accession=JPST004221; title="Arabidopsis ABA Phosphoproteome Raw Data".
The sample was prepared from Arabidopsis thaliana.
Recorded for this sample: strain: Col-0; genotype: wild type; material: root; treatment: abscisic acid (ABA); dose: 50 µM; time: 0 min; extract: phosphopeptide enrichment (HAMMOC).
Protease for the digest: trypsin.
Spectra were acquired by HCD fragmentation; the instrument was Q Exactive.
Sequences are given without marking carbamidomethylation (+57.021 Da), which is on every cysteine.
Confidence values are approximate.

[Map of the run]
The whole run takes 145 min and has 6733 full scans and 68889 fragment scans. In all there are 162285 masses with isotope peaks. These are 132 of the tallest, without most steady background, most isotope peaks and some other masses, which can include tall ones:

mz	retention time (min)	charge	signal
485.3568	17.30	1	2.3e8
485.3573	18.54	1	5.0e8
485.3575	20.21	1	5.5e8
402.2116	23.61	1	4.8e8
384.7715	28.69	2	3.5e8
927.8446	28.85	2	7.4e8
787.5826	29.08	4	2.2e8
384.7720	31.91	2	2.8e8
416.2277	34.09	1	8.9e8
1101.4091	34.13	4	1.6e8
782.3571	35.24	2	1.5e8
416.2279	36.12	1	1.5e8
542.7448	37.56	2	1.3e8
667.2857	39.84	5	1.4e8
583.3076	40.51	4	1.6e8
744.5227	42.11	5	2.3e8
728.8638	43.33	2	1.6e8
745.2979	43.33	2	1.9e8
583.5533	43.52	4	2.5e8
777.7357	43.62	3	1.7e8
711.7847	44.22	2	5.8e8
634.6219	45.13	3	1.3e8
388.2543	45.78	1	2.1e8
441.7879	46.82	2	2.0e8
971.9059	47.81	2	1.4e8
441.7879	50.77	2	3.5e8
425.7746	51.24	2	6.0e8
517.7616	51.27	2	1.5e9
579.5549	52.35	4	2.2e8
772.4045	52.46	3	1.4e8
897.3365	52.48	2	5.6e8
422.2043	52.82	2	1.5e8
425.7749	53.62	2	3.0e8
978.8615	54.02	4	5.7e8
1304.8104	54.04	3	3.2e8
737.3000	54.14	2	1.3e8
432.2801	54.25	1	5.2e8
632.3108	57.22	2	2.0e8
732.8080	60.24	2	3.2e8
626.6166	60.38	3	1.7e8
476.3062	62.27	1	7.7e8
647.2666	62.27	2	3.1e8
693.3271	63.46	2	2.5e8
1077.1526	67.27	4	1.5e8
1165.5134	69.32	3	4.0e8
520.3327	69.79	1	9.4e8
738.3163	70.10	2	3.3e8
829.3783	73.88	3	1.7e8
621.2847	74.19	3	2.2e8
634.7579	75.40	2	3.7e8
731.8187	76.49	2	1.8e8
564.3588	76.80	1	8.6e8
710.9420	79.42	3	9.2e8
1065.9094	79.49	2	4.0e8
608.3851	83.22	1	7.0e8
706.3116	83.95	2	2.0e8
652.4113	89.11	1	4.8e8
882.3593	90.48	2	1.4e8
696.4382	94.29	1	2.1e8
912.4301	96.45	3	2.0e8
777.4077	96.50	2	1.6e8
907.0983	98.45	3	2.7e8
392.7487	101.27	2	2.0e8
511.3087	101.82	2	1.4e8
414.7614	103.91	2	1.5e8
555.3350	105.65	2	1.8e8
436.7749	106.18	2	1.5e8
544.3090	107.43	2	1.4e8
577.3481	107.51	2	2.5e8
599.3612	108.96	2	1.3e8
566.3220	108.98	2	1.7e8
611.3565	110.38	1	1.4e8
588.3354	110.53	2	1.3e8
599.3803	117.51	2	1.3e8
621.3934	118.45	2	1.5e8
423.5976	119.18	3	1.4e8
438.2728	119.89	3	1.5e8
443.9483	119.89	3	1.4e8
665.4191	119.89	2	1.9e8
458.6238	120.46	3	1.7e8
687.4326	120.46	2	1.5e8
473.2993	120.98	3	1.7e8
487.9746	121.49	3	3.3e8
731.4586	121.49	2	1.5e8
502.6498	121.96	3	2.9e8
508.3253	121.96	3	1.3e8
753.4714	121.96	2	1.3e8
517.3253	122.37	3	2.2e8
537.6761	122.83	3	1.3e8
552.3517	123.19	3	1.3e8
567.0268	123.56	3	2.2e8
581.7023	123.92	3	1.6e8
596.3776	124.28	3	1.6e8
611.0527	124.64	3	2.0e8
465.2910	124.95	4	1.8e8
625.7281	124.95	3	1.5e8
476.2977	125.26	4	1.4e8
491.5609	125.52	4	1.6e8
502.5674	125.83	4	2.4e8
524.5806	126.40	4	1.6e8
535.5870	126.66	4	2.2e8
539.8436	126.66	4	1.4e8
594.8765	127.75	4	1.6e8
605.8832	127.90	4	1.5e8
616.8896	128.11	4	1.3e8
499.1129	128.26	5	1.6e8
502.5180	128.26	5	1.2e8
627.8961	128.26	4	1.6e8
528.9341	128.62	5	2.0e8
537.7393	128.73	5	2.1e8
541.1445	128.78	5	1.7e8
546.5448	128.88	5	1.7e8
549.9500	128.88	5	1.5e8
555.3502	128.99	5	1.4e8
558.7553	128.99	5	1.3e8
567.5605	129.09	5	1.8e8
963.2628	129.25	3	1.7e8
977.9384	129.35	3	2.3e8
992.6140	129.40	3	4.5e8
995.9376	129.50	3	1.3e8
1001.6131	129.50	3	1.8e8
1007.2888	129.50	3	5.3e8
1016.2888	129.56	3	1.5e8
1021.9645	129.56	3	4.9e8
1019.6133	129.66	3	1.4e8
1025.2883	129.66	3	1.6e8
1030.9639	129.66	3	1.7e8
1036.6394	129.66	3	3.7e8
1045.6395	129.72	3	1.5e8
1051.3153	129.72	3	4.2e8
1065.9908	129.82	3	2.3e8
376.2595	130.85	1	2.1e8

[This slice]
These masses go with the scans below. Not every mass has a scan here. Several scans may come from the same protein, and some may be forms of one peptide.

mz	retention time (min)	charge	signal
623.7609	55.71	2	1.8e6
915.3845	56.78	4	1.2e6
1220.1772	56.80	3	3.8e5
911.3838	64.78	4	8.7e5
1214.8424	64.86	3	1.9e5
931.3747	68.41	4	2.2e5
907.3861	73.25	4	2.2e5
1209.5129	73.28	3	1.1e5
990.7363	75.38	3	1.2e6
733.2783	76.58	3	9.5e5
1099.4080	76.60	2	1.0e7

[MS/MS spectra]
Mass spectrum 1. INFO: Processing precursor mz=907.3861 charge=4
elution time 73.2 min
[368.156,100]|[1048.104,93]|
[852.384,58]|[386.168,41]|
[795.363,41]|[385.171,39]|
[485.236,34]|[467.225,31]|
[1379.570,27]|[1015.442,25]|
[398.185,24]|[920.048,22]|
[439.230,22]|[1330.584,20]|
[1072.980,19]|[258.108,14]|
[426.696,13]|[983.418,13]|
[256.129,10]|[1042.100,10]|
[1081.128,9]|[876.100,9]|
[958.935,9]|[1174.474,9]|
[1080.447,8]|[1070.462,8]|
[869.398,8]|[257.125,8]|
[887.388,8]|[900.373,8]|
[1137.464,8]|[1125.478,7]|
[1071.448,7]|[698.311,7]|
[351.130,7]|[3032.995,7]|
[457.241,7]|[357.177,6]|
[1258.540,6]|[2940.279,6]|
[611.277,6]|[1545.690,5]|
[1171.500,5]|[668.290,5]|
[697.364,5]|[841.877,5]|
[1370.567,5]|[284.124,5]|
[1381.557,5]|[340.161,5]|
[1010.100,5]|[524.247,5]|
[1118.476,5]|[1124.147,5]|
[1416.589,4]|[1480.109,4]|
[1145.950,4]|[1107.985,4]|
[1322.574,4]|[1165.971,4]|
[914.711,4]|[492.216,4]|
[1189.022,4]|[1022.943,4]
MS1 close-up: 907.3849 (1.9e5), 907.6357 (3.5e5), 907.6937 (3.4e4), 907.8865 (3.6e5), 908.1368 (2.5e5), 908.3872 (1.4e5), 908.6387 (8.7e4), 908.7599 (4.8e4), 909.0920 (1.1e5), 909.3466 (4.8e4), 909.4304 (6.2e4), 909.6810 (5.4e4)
Fragment ions:
524.247: y4
611.277: y5 +S
698.311: y6 +S
795.363: y7 +P
398.185: y7^2+
852.384: y8 +G
426.696: y8^2+
983.418: y9 +M
492.216: y9^2+
1070.462: y10 +S
1171.500: y11 +T
1258.540: y12 +S
1545.690: y15 +SSL
841.877: y16^2+ +H
958.935: y18^2+ +PH
1072.980: y20^2+ +PM
1379.570: y25^2+
920.048: y25^3+
1048.104: y29^3+
1081.128: y30^3+ +V
258.108: b2 +EQ
386.168: b3 +Q
485.236: b4 +V
869.398: b8
1416.589: b26^2+
1015.442: y19-H2O^2+
1189.022: y22-H3PO4^2+
1330.584: y25-H3PO4^2+
1370.567: y25-H2O^2+
368.156: b3-H2O
467.225: b4-H2O
457.241: a4
256.129: int. PSA
257.125: int. QQ
284.124: int. EPG
385.171: int. PSAE
Possible peptides:
* EQQVPSAEPGEYS(+79.97)PMPHHSSLSTSMGPSSYEGR (prob. 98%)
Protein: THO complex subunit 2 (THO2, F4IAT2)

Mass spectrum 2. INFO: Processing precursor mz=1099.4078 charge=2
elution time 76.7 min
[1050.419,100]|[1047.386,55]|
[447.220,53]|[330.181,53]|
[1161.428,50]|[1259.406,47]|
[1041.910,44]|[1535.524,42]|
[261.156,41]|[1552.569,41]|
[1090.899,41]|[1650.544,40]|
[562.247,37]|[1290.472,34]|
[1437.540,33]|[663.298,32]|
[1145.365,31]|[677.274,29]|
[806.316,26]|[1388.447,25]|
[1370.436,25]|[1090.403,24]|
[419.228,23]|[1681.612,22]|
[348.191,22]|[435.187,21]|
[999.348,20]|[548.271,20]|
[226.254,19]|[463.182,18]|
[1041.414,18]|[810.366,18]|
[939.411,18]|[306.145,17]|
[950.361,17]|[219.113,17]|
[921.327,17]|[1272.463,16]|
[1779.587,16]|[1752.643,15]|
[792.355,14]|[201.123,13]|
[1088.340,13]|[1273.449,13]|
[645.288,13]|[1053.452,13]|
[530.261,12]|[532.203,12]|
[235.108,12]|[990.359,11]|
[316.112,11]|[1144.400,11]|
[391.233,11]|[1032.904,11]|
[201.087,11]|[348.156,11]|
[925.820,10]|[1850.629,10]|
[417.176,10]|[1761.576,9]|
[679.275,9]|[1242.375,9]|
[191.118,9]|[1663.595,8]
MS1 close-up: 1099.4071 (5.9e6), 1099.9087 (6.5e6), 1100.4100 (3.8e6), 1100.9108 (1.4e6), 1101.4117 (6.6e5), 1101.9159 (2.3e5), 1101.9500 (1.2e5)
Fragment ions:
261.156: y2 +NK
447.220: y4 +GE
562.247: y5 +D
677.274: y6 +D
806.316: y7 +E
1088.340: y9 +S(+79.97)D
1145.365: y10 +G
1259.406: y11 +N
1388.447: y12 +E
1535.524: y13 +F
1650.544: y14 +D
1779.587: y15 +E
1850.629: y16 +A
925.820: y16^2+
999.348: y17^2+ +F
201.123: b2 +LS
348.191: b3 +F
419.228: b4 +A
548.271: b5 +E
663.298: b6 +D
810.366: b7 +F
939.411: b8 +E
1053.452: b9 +N
990.359: y9-H3PO4
1047.386: y10-H3PO4
1161.428: y11-H3PO4
1242.375: y11-NH3
1290.472: y12-H3PO4
1370.436: y12-H2O
1437.540: y13-H3PO4
1552.569: y14-H3PO4
1681.612: y15-H3PO4
1761.576: y15-H2O
1752.643: y16-H3PO4
950.361: y17-H3PO4^2+
330.181: b3-H2O
530.261: b5-H2O
645.288: b6-H2O
792.355: b7-H2O
391.233: a4
1050.419: precursor-H3PO4^2+
1090.403: precursor-H2O^2+
1090.899: precursor-NH3^2+
191.118: int. FA-CO
201.087: int. AE
219.113: int. FA
235.108: int. SF
306.145: int. SFA
316.112: int. AED
348.156: int. FAE
435.187: int. SFAE
463.182: int. FAED
Possible peptides:
* LSFAEDFENGS(+79.97)DEDDGENK (prob. 99%)
Protein: Protein XAP5 CIRCADIAN TIMEKEEPER (XCT, Q8H110)

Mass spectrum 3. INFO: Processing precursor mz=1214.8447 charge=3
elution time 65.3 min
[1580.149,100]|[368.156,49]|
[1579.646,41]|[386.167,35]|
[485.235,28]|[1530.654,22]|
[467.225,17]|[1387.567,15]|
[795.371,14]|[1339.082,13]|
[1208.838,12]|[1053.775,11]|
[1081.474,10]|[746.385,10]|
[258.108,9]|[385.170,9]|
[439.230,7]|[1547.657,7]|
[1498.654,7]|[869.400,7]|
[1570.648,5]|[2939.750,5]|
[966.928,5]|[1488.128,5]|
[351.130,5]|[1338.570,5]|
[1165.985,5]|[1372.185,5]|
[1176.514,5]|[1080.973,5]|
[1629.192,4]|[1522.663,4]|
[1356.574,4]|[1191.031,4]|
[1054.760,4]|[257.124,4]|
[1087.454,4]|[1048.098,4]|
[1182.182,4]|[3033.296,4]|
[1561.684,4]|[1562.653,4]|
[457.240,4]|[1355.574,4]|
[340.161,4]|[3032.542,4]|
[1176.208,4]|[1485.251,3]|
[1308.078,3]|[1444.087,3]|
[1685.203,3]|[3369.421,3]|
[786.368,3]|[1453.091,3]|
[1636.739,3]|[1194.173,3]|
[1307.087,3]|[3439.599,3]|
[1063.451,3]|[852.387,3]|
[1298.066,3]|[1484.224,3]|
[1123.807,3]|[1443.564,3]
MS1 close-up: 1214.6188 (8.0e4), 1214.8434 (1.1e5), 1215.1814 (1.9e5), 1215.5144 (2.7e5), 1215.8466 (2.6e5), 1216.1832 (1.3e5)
Relative to scan 1, this peptide measures about 16.00 Da heavier. Recurring here: scan 1's b2, b3, b4, b8, y7 and y8. Moved by the same mass, divided by the ion's charge: scan 1's y15 to 1561.684, y18^2+ to 966.928, y20^2+ to 1080.973, y25^2+ to 1387.567.
Fragment ions:
795.371: y7
852.387: y8 +G
1561.684: y15
966.928: y18^2+ +PHH
1080.973: y20^2+ +PM
1387.567: y25^2+
1629.192: y30^2+
258.108: b2 +EQ
386.167: b3 +Q
485.235: b4 +V
869.400: b8
1579.646: b14
1338.570: y25-H3PO4^2+
1355.574: y25-CH4SO^2+
1443.564: y26-NH3^2+
1530.654: y29-H3PO4^2+
1570.648: y29-H2O^2+
368.156: b3-H2O
467.225: b4-H2O
457.240: a4
1182.182: precursor-H3PO4^3+
1208.838: precursor-H2O^3+
257.124: int. QQ
385.170: int. PSAE
1081.474: y20^2+ 13C
1339.082: y25-H3PO4^2+ 13C
Possible peptides:
* EQQVPSAEPGEYS(+79.97)PMPHHSSLSTSM(+15.99)GPSSYEGR (prob. 90%)
Protein: THO complex subunit 2 (THO2, F4IAT2)

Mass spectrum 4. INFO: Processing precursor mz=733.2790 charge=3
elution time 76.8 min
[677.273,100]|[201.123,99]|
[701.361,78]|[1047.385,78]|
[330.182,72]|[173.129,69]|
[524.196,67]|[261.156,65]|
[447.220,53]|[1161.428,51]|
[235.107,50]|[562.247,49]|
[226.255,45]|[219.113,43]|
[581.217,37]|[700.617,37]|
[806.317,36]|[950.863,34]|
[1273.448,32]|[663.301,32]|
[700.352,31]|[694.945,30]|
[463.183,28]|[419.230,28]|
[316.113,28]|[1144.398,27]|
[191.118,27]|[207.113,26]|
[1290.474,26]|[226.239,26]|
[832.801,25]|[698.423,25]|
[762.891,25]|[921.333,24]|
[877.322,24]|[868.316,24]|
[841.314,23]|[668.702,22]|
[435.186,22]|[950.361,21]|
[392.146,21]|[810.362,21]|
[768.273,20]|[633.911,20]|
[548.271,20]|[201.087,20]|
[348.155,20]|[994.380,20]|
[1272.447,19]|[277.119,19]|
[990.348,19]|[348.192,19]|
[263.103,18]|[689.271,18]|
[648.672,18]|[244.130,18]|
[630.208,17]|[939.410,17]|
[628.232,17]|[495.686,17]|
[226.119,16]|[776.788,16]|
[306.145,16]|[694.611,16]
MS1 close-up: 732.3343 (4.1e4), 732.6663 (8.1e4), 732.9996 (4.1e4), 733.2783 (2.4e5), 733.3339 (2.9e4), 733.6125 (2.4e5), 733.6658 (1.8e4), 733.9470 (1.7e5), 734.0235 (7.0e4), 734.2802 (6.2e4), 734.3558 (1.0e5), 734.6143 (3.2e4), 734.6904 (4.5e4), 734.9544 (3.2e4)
Same neutral mass as scan 2, in a different charge state and at about the same time. Shared peaks include that scan's b6, b7, b8, y2, y4, y5, y6 and y7.
Fragment ions:
261.156: y2 +NK
447.220: y4 +GE
562.247: y5 +D
677.273: y6 +D
806.317: y7 +E
630.208: y11^2+
201.123: b2 +LS
348.192: b3 +F
419.230: b4 +A
548.271: b5 +E
663.301: b6 +D
810.362: b7 +F
939.410: b8 +E
244.130: y2-NH3
495.686: y9-H3PO4^2+
1047.385: y10-H3PO4
524.196: y10-H3PO4^2+
1161.428: y11-H3PO4
581.217: y11-H3PO4^2+
1290.474: y12-H3PO4
776.788: y14-H3PO4^2+
841.314: y15-H3PO4^2+
950.361: y17-H3PO4^2+
330.182: b3-H2O
173.129: a2
700.617: precursor-H3PO4^3+
191.118: int. FA-CO
201.087: int. AE
207.113: int. SF-CO
219.113: int. FA
235.107: int. SF
263.103: int. DF
277.119: int. FE
306.145: int. SFA
316.113: int. AED
348.155: int. FAE
392.146: int. EDF
435.186: int. SFAE
463.183: int. FAED
950.863: y17-H3PO4^2+ 13C
Possible peptides:
* LSFAEDFENGS(+79.97)DEDDGENK (prob. 90%)
Protein: Protein XAP5 CIRCADIAN TIMEKEEPER (XCT, Q8H110)

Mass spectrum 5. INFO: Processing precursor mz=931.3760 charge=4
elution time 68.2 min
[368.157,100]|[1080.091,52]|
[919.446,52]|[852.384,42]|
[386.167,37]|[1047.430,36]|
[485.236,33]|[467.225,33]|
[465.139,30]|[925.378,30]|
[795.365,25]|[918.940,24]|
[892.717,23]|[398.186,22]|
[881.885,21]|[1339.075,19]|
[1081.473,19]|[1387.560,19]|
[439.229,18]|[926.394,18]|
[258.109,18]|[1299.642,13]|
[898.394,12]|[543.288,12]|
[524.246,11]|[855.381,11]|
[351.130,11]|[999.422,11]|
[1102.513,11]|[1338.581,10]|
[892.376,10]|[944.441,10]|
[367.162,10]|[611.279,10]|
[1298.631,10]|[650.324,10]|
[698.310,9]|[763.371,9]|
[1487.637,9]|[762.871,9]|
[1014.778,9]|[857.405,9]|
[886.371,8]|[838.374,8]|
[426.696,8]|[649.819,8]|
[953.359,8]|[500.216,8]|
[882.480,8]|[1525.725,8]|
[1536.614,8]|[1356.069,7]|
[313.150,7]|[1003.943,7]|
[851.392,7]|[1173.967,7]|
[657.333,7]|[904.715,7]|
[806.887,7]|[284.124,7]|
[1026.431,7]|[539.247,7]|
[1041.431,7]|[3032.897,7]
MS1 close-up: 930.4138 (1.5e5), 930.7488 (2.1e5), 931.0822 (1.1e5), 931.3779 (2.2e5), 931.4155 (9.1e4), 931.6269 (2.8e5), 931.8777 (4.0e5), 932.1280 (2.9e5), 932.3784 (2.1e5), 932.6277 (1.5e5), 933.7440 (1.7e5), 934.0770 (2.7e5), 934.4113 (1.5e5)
Fragment ions:
524.246: y4
611.279: y5 +S
698.310: y6 +S
795.365: y7 +P
398.186: y7^2+
852.384: y8 +G
426.696: y8^2+
999.422: y9 +M(+15.99)
500.216: y9^2+
1387.560: y25^2+
925.378: y25^3+
1080.091: y29^3+
258.109: b2 +EQ
386.167: b3 +Q
485.236: b4 +V
1041.431: b18^2+
1536.614: y14-H2O
1338.581: y25-H3PO4^2+
368.157: b3-H2O
467.225: b4-H2O
851.392: b8-H3PO4
284.124: int. EPG
465.139: int. PS(+79.97)AE
1339.075: y25-H3PO4^2+ 13C
Possible peptides:
* EQQVPS(+79.97)AEPGEYSPMPHHSSLS(+79.97)TSM(+15.99)GPSSYEGR (prob. 20%)
* EQQVPS(+79.97)AEPGEYS(+79.97)PMPHHSSLSTSM(+15.99)GPSSYEGR (prob. 15%)
* EQQVPS(+79.97)AEPGEYSPMPHHSS(+79.97)LSTSM(+15.99)GPSSYEGR (prob. 10%)
* EQQVPS(+79.97)AEPGEYSPMPHHSSLSTS(+79.97)M(+15.99)GPSSYEGR (prob. 10%)
Protein: THO complex subunit 2 (THO2, F4IAT2), if the peptide is right

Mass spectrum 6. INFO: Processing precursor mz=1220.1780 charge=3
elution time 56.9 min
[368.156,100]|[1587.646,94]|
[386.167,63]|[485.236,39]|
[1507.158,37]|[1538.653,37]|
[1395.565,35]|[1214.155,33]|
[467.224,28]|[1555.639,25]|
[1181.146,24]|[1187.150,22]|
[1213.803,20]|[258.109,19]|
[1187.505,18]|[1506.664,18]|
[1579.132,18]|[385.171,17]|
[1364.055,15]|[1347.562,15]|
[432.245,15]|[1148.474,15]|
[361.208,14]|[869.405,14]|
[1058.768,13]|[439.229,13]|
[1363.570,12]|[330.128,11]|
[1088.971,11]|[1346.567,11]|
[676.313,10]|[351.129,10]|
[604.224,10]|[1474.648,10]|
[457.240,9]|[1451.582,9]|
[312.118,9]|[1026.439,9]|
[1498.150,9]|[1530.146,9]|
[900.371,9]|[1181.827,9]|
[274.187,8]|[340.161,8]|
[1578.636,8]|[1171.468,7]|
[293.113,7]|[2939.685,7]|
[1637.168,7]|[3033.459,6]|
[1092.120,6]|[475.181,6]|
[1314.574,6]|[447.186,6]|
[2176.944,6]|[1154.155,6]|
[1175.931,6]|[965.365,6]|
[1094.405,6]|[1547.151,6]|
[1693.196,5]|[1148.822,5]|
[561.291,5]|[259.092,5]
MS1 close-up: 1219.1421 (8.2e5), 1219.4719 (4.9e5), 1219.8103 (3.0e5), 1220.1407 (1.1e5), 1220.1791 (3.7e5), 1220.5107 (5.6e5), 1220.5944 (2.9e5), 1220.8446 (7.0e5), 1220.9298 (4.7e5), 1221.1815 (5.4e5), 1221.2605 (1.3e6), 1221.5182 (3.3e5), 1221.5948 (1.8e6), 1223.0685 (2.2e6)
Relative to scan 3, this peptide measures about 16.00 Da heavier. Shared peaks include scan 3's b2, b3, b4 and b8. Shifted by that mass, divided by the ion's charge: that scan's y20^2+ to 1088.971, y25^2+ to 1395.565, y30^2+ to 1637.168.
Fragment ions:
1187.505: y11
1474.648: y14 +SLS
2176.944: y20
1088.971: y20^2+
1395.565: y25^2+
1587.646: y29^2+
1637.168: y30^2+ +V
258.109: b2 +EQ
386.167: b3 +Q
485.236: b4 +V
869.405: b8
1346.567: y25-H3PO4^2+
1363.570: y25-CH4SO^2+
1451.582: y26-NH3^2+
1538.653: y29-H3PO4^2+
1555.639: y29-CH4SO^2+
1578.636: y29-H2O^2+
1579.132: y29-NH3^2+
368.156: b3-H2O
467.224: b4-H2O
457.240: a4
293.113: int. EY
385.171: int. PSAE
447.186: int. PGEY
Possible peptides:
* EQQVPSAEPGEYS(+79.97)PM(+15.99)PHHSSLSTSM(+15.99)GPSSYEGR (prob. 60%)
Protein: THO complex subunit 2 (THO2, F4IAT2), if the peptide is right

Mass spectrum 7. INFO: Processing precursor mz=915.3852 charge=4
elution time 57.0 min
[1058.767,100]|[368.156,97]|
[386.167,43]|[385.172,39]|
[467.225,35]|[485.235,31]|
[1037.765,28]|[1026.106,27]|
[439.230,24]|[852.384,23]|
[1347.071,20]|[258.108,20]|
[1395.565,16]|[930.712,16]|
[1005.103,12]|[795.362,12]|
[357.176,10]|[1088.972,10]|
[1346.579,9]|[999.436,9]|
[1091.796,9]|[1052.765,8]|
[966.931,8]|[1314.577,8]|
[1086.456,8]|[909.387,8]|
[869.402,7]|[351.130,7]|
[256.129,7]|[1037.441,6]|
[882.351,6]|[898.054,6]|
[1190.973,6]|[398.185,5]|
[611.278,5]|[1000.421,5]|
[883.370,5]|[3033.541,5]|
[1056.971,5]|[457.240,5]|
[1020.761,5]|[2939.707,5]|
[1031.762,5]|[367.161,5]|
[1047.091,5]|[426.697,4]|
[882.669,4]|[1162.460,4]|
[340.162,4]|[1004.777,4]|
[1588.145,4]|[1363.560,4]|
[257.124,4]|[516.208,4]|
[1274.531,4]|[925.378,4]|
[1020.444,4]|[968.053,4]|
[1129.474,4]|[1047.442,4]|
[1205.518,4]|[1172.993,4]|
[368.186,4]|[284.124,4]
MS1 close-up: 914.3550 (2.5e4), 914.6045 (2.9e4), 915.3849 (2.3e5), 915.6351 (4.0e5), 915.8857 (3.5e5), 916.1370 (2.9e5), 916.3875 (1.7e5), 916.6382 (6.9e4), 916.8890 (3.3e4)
Compared with scan 3, this peptide measures about 16.00 Da heavier. Recurring here: scan 3's b2, b3, b4, b8, y7, y8 and y18^2+. Shifted by that mass, divided by the ion's charge: scan 3's y20^2+ to 1088.972, y25^2+ to 1395.565.
Fragment ions:
611.278: y5
795.362: y7 +PS
398.185: y7^2+
852.384: y8 +G
426.697: y8^2+
1086.456: y10 +SM(+15.99)
1274.531: y12 +ST
966.931: y18^2+
1088.972: y20^2+ +PM(+15.99)
1395.565: y25^2+
930.712: y25^3+
1058.767: y29^3+
1091.796: y30^3+ +V
258.108: b2 +EQ
386.167: b3 +Q
485.235: b4 +V
869.402: b8
1056.971: y20-CH4SO^2+
1346.579: y25-H3PO4^2+
1363.560: y25-CH4SO^2+
368.156: b3-H2O
467.225: b4-H2O
457.240: a4
256.129: int. PSA
257.124: int. QQ
284.124: int. EPG
385.172: int. PSAE
1347.071: y25-H3PO4^2+ 13C
Possible peptides:
* EQQVPSAEPGEYS(+79.97)PM(+15.99)PHHSSLSTSM(+15.99)GPSSYEGR (prob. 90%)
Protein: THO complex subunit 2 (THO2, F4IAT2)

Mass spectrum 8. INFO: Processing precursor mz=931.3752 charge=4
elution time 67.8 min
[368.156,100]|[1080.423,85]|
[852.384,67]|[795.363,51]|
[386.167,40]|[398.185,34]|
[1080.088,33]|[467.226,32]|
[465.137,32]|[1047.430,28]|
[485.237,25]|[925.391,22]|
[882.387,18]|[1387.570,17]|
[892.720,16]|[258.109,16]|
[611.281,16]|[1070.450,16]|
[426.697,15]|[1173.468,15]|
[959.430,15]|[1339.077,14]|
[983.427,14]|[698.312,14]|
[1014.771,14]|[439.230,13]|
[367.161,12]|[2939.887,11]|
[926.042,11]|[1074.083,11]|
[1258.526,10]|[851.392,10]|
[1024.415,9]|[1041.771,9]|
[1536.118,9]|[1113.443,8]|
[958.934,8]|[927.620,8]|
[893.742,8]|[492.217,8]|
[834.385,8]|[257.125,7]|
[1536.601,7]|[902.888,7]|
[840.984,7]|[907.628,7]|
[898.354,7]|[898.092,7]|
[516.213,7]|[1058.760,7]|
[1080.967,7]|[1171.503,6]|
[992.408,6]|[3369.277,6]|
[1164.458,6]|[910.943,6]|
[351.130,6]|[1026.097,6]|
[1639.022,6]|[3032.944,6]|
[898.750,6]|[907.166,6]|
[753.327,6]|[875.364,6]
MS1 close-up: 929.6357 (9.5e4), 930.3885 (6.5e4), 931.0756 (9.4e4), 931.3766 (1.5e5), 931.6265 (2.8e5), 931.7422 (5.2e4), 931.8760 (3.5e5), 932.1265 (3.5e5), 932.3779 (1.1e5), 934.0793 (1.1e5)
Compared with scan 7, this peptide measures about 63.96 Da heavier. The peaks in common include that scan's b2, b3, b4, y5, y7, y7^2+, y8 and y8^2+. Shifted by that mass, divided by the ion's charge: scan 7's y29^3+ to 1080.088.
Fragment ions:
611.281: y5
698.312: y6 +S
795.363: y7 +P
398.185: y7^2+
852.384: y8 +G
426.697: y8^2+
983.427: y9 +M
492.217: y9^2+
1070.450: y10 +S
1171.503: y11 +T
1258.526: y12 +S
958.934: y18^2+
1080.967: y20^2+ +PM(+15.99)
1387.570: y25^2+
925.391: y25^3+
1080.088: y29^3+
258.109: b2 +EQ
386.167: b3 +Q
485.237: b4 +V
834.385: y8-H2O
368.156: b3-H2O
467.226: b4-H2O
851.392: b8-H3PO4
257.125: int. QQ
465.137: int. PS(+79.97)AE
959.430: y18^2+ 13C
1080.423: y29^3+ 13C
Possible peptides:
* EQQVPS(+79.97)AEPGEYS(+79.97)PM(+15.99)PHHSSLSTSMGPSSYEGR (prob. 85%)
Protein: THO complex subunit 2 (THO2, F4IAT2)

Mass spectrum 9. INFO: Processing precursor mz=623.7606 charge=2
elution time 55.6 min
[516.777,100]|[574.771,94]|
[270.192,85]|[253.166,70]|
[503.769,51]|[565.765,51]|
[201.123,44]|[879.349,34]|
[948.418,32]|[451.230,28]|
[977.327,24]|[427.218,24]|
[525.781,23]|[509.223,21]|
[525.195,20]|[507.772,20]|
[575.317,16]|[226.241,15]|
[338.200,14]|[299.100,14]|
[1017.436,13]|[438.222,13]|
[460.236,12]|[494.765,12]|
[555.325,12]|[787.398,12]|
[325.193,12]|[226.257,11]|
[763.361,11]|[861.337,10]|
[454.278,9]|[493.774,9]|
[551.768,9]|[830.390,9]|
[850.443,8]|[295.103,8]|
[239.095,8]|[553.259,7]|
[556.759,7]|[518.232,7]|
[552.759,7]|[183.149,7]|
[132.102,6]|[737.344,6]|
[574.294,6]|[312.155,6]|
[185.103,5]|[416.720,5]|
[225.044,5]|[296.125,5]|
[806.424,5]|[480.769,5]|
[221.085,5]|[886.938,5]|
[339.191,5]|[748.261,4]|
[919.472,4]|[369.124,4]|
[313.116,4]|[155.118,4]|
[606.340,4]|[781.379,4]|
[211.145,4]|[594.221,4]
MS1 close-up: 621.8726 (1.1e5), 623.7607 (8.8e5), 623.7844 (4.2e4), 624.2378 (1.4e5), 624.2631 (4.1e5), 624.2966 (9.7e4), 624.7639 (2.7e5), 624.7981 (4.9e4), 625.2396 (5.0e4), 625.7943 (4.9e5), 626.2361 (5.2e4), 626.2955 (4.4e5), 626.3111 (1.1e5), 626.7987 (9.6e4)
Fragment ions:
132.102: y1 +L
299.100: y2 +S(+79.97)
525.195: y4 +PE
977.327: y8
270.192: b2 +IR
454.278: b4 +PS
555.325: b5 +T
948.418: b8 +S(+79.97)PE
201.123: y2-H3PO4
427.218: y4-H3PO4
594.221: y5-H3PO4
879.349: y8-H3PO4
518.232: y9-H3PO4^2+
253.166: b2-NH3
850.443: b8-H3PO4
1017.436: b9-H3PO4
509.223: b9-H3PO4^2+
574.771: precursor-H3PO4^2+
Possible peptides:
* IRPSTS(+79.97)PES(+79.97)L (prob. 99%)
Protein: hypothetical protein (AN1_LOCUS9918, A0A654EYW2)

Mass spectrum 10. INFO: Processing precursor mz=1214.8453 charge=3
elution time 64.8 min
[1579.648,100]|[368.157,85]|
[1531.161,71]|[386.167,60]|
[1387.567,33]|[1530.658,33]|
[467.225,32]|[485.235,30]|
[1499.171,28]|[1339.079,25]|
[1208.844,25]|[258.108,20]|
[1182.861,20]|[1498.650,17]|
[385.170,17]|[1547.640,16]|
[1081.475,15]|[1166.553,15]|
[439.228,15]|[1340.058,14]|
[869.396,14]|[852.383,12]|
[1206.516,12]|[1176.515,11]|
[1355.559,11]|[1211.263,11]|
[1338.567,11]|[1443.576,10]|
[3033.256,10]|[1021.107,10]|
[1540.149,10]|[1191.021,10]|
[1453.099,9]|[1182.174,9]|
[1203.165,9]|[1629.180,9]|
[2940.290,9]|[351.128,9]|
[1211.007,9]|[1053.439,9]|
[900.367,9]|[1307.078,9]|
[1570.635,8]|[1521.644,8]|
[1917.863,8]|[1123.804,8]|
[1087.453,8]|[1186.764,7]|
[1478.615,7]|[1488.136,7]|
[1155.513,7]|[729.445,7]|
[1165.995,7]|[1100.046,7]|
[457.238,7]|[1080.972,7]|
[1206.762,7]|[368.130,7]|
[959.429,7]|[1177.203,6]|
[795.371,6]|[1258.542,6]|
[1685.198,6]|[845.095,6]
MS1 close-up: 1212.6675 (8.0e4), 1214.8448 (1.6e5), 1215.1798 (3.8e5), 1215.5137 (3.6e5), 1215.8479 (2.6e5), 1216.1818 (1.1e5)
Fragment ions:
795.371: y7
852.383: y8 +G
1258.542: y12
1387.567: y25^2+
1579.648: y29^2+
1629.180: y30^2+ +V
258.108: b2 +EQ
386.167: b3 +Q
485.235: b4 +V
869.396: b8
1053.439: y10-NH3
1338.567: y25-H3PO4^2+
1355.559: y25-CH4SO^2+
1443.576: y26-NH3^2+
1530.658: y29-H3PO4^2+
1547.640: y29-CH4SO^2+
1570.635: y29-H2O^2+
368.157: b3-H2O
467.225: b4-H2O
457.238: a4
1182.174: precursor-H3PO4^3+
1208.844: precursor-H2O^3+
385.170: int. PSAE
1339.079: y25-H3PO4^2+ 13C
1531.161: y29-H3PO4^2+ 13C
Possible peptides:
* EQQVPSAEPGEYSPM(+15.99)PHHSS(+79.97)LSTSMGPSSYEGR (prob. 45%)
* EQQVPSAEPGEYSPM(+15.99)PHHS(+79.97)SLSTSMGPSSYEGR (prob. 25%)
* EQQVPSAEPGEYS(+79.97)PM(+15.99)PHHSSLSTSMGPSSYEGR (prob. 15%)
Protein: THO complex subunit 2 (THO2, F4IAT2)

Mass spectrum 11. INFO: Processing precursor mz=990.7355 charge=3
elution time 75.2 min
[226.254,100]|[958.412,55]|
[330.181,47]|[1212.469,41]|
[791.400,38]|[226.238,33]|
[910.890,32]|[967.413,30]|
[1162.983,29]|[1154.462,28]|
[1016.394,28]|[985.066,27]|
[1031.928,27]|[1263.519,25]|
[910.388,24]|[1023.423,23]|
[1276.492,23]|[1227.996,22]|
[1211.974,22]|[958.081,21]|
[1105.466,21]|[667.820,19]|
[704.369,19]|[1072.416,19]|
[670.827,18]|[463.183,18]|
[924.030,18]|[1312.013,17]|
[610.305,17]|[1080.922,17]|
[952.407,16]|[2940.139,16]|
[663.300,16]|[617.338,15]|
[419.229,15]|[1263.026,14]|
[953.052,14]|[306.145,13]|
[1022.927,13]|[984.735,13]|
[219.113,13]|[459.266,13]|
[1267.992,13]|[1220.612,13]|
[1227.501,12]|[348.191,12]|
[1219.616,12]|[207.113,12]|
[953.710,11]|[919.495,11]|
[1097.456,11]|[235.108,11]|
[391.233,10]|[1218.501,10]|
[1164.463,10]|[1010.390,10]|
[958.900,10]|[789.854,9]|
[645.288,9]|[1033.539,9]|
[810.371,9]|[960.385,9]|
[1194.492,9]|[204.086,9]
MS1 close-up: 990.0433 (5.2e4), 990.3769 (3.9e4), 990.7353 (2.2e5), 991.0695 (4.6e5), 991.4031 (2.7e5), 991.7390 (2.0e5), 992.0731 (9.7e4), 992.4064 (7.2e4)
Against scan 4, this peptide measures about 772.37 Da heavier. The peaks in common include scan 4's b3, b4, b6 and b7. Shifted by that mass, divided by the ion's charge: that scan's y2 to 1033.539 (y10 here), y4 to 1219.616 (y12 here), y11^2+ to 1016.394 (y19^2+ here).
Fragment ions:
459.266: y4
617.338: y6 +GT
704.369: y7 +S
791.400: y8 +S
919.495: y9 +K
1033.539: y10 +N
1219.616: y12 +GE
610.305: y12^2+
667.820: y13^2+ +D
789.854: y15^2+ +ED
1016.394: y19^2+
1080.922: y20^2+ +E
1154.462: y21^2+ +F
1211.974: y22^2+ +D
1276.492: y23^2+ +E
1312.013: y24^2+ +A
924.030: y25^3+ +F
348.191: b3 +LSF
419.229: b4 +A
663.300: b6 +ED
810.371: b7 +F
910.388: y18-H3PO4^2+
967.413: y19-H3PO4^2+
1031.928: y20-H3PO4^2+
1072.416: y20-NH3^2+
1105.466: y21-H3PO4^2+
1162.983: y22-H3PO4^2+
1227.501: y23-H3PO4^2+
1267.992: y23-NH3^2+
1263.026: y24-H3PO4^2+
330.181: b3-H2O
645.288: b6-H2O
391.233: a4
958.081: precursor-H3PO4^3+
984.735: precursor-H2O^3+
985.066: precursor-NH3^3+
207.113: int. SF-CO
219.113: int. FA
235.108: int. SF
306.145: int. SFA
463.183: int. FAED
910.890: y18-H3PO4^2+ 13C
958.412: precursor-H3PO4^3+ 13C
1212.469: y22^2+ 13C
1220.612: y12 13C
1227.996: y23-H3PO4^2+ 13C
1263.519: y24-H3PO4^2+ 13C
Possible peptides:
* LSFAEDFENGS(+79.97)DEDDGENKSSGTGNLR (prob. 99%)
Protein: Protein XAP5 CIRCADIAN TIMEKEEPER (XCT, Q8H110)

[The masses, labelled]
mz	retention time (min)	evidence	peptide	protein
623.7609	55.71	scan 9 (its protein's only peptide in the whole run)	IRPSTS(+79.97)PES(+79.97)L	hypothetical protein (A0A654EYW2) (rests on one peptide)
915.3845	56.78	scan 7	EQQVPSAEPGEYS(+79.97)PM(+15.99)PHHSSLSTSM(+15.99)GPSSYEGR	THO2
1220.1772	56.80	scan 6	EQQVPSAEPGEYS(+79.97)PM(+15.99)PHHSSLSTSM(+15.99)GPSSYEGR (uncertain)	THO2, if the peptide is right
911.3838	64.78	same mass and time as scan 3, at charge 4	EQQVPSAEPGEYS(+79.97)PMPHHSSLSTSM(+15.99)GPSSYEGR	THO2
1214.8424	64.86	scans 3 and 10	EQQVPSAEPGEYS(+79.97)PMPHHSSLSTSM(+15.99)GPSSYEGR	THO2
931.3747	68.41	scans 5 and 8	EQQVPS(+79.97)AEPGEYS(+79.97)PM(+15.99)PHHSSLSTSMGPSSYEGR	THO2
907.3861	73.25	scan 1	EQQVPSAEPGEYS(+79.97)PMPHHSSLSTSMGPSSYEGR	THO2
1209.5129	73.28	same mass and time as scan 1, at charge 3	EQQVPSAEPGEYS(+79.97)PMPHHSSLSTSMGPSSYEGR	THO2
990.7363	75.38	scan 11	LSFAEDFENGS(+79.97)DEDDGENKSSGTGNLR	XCT
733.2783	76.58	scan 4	LSFAEDFENGS(+79.97)DEDDGENK	XCT
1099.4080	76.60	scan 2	LSFAEDFENGS(+79.97)DEDDGENK	XCT

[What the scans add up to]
- Scans 2, 4 and 11: 2 peptides of Protein XAP5 CIRCADIAN TIMEKEEPER (XCT, Q8H110). These scans cover residues 122-148 of its 337 residues.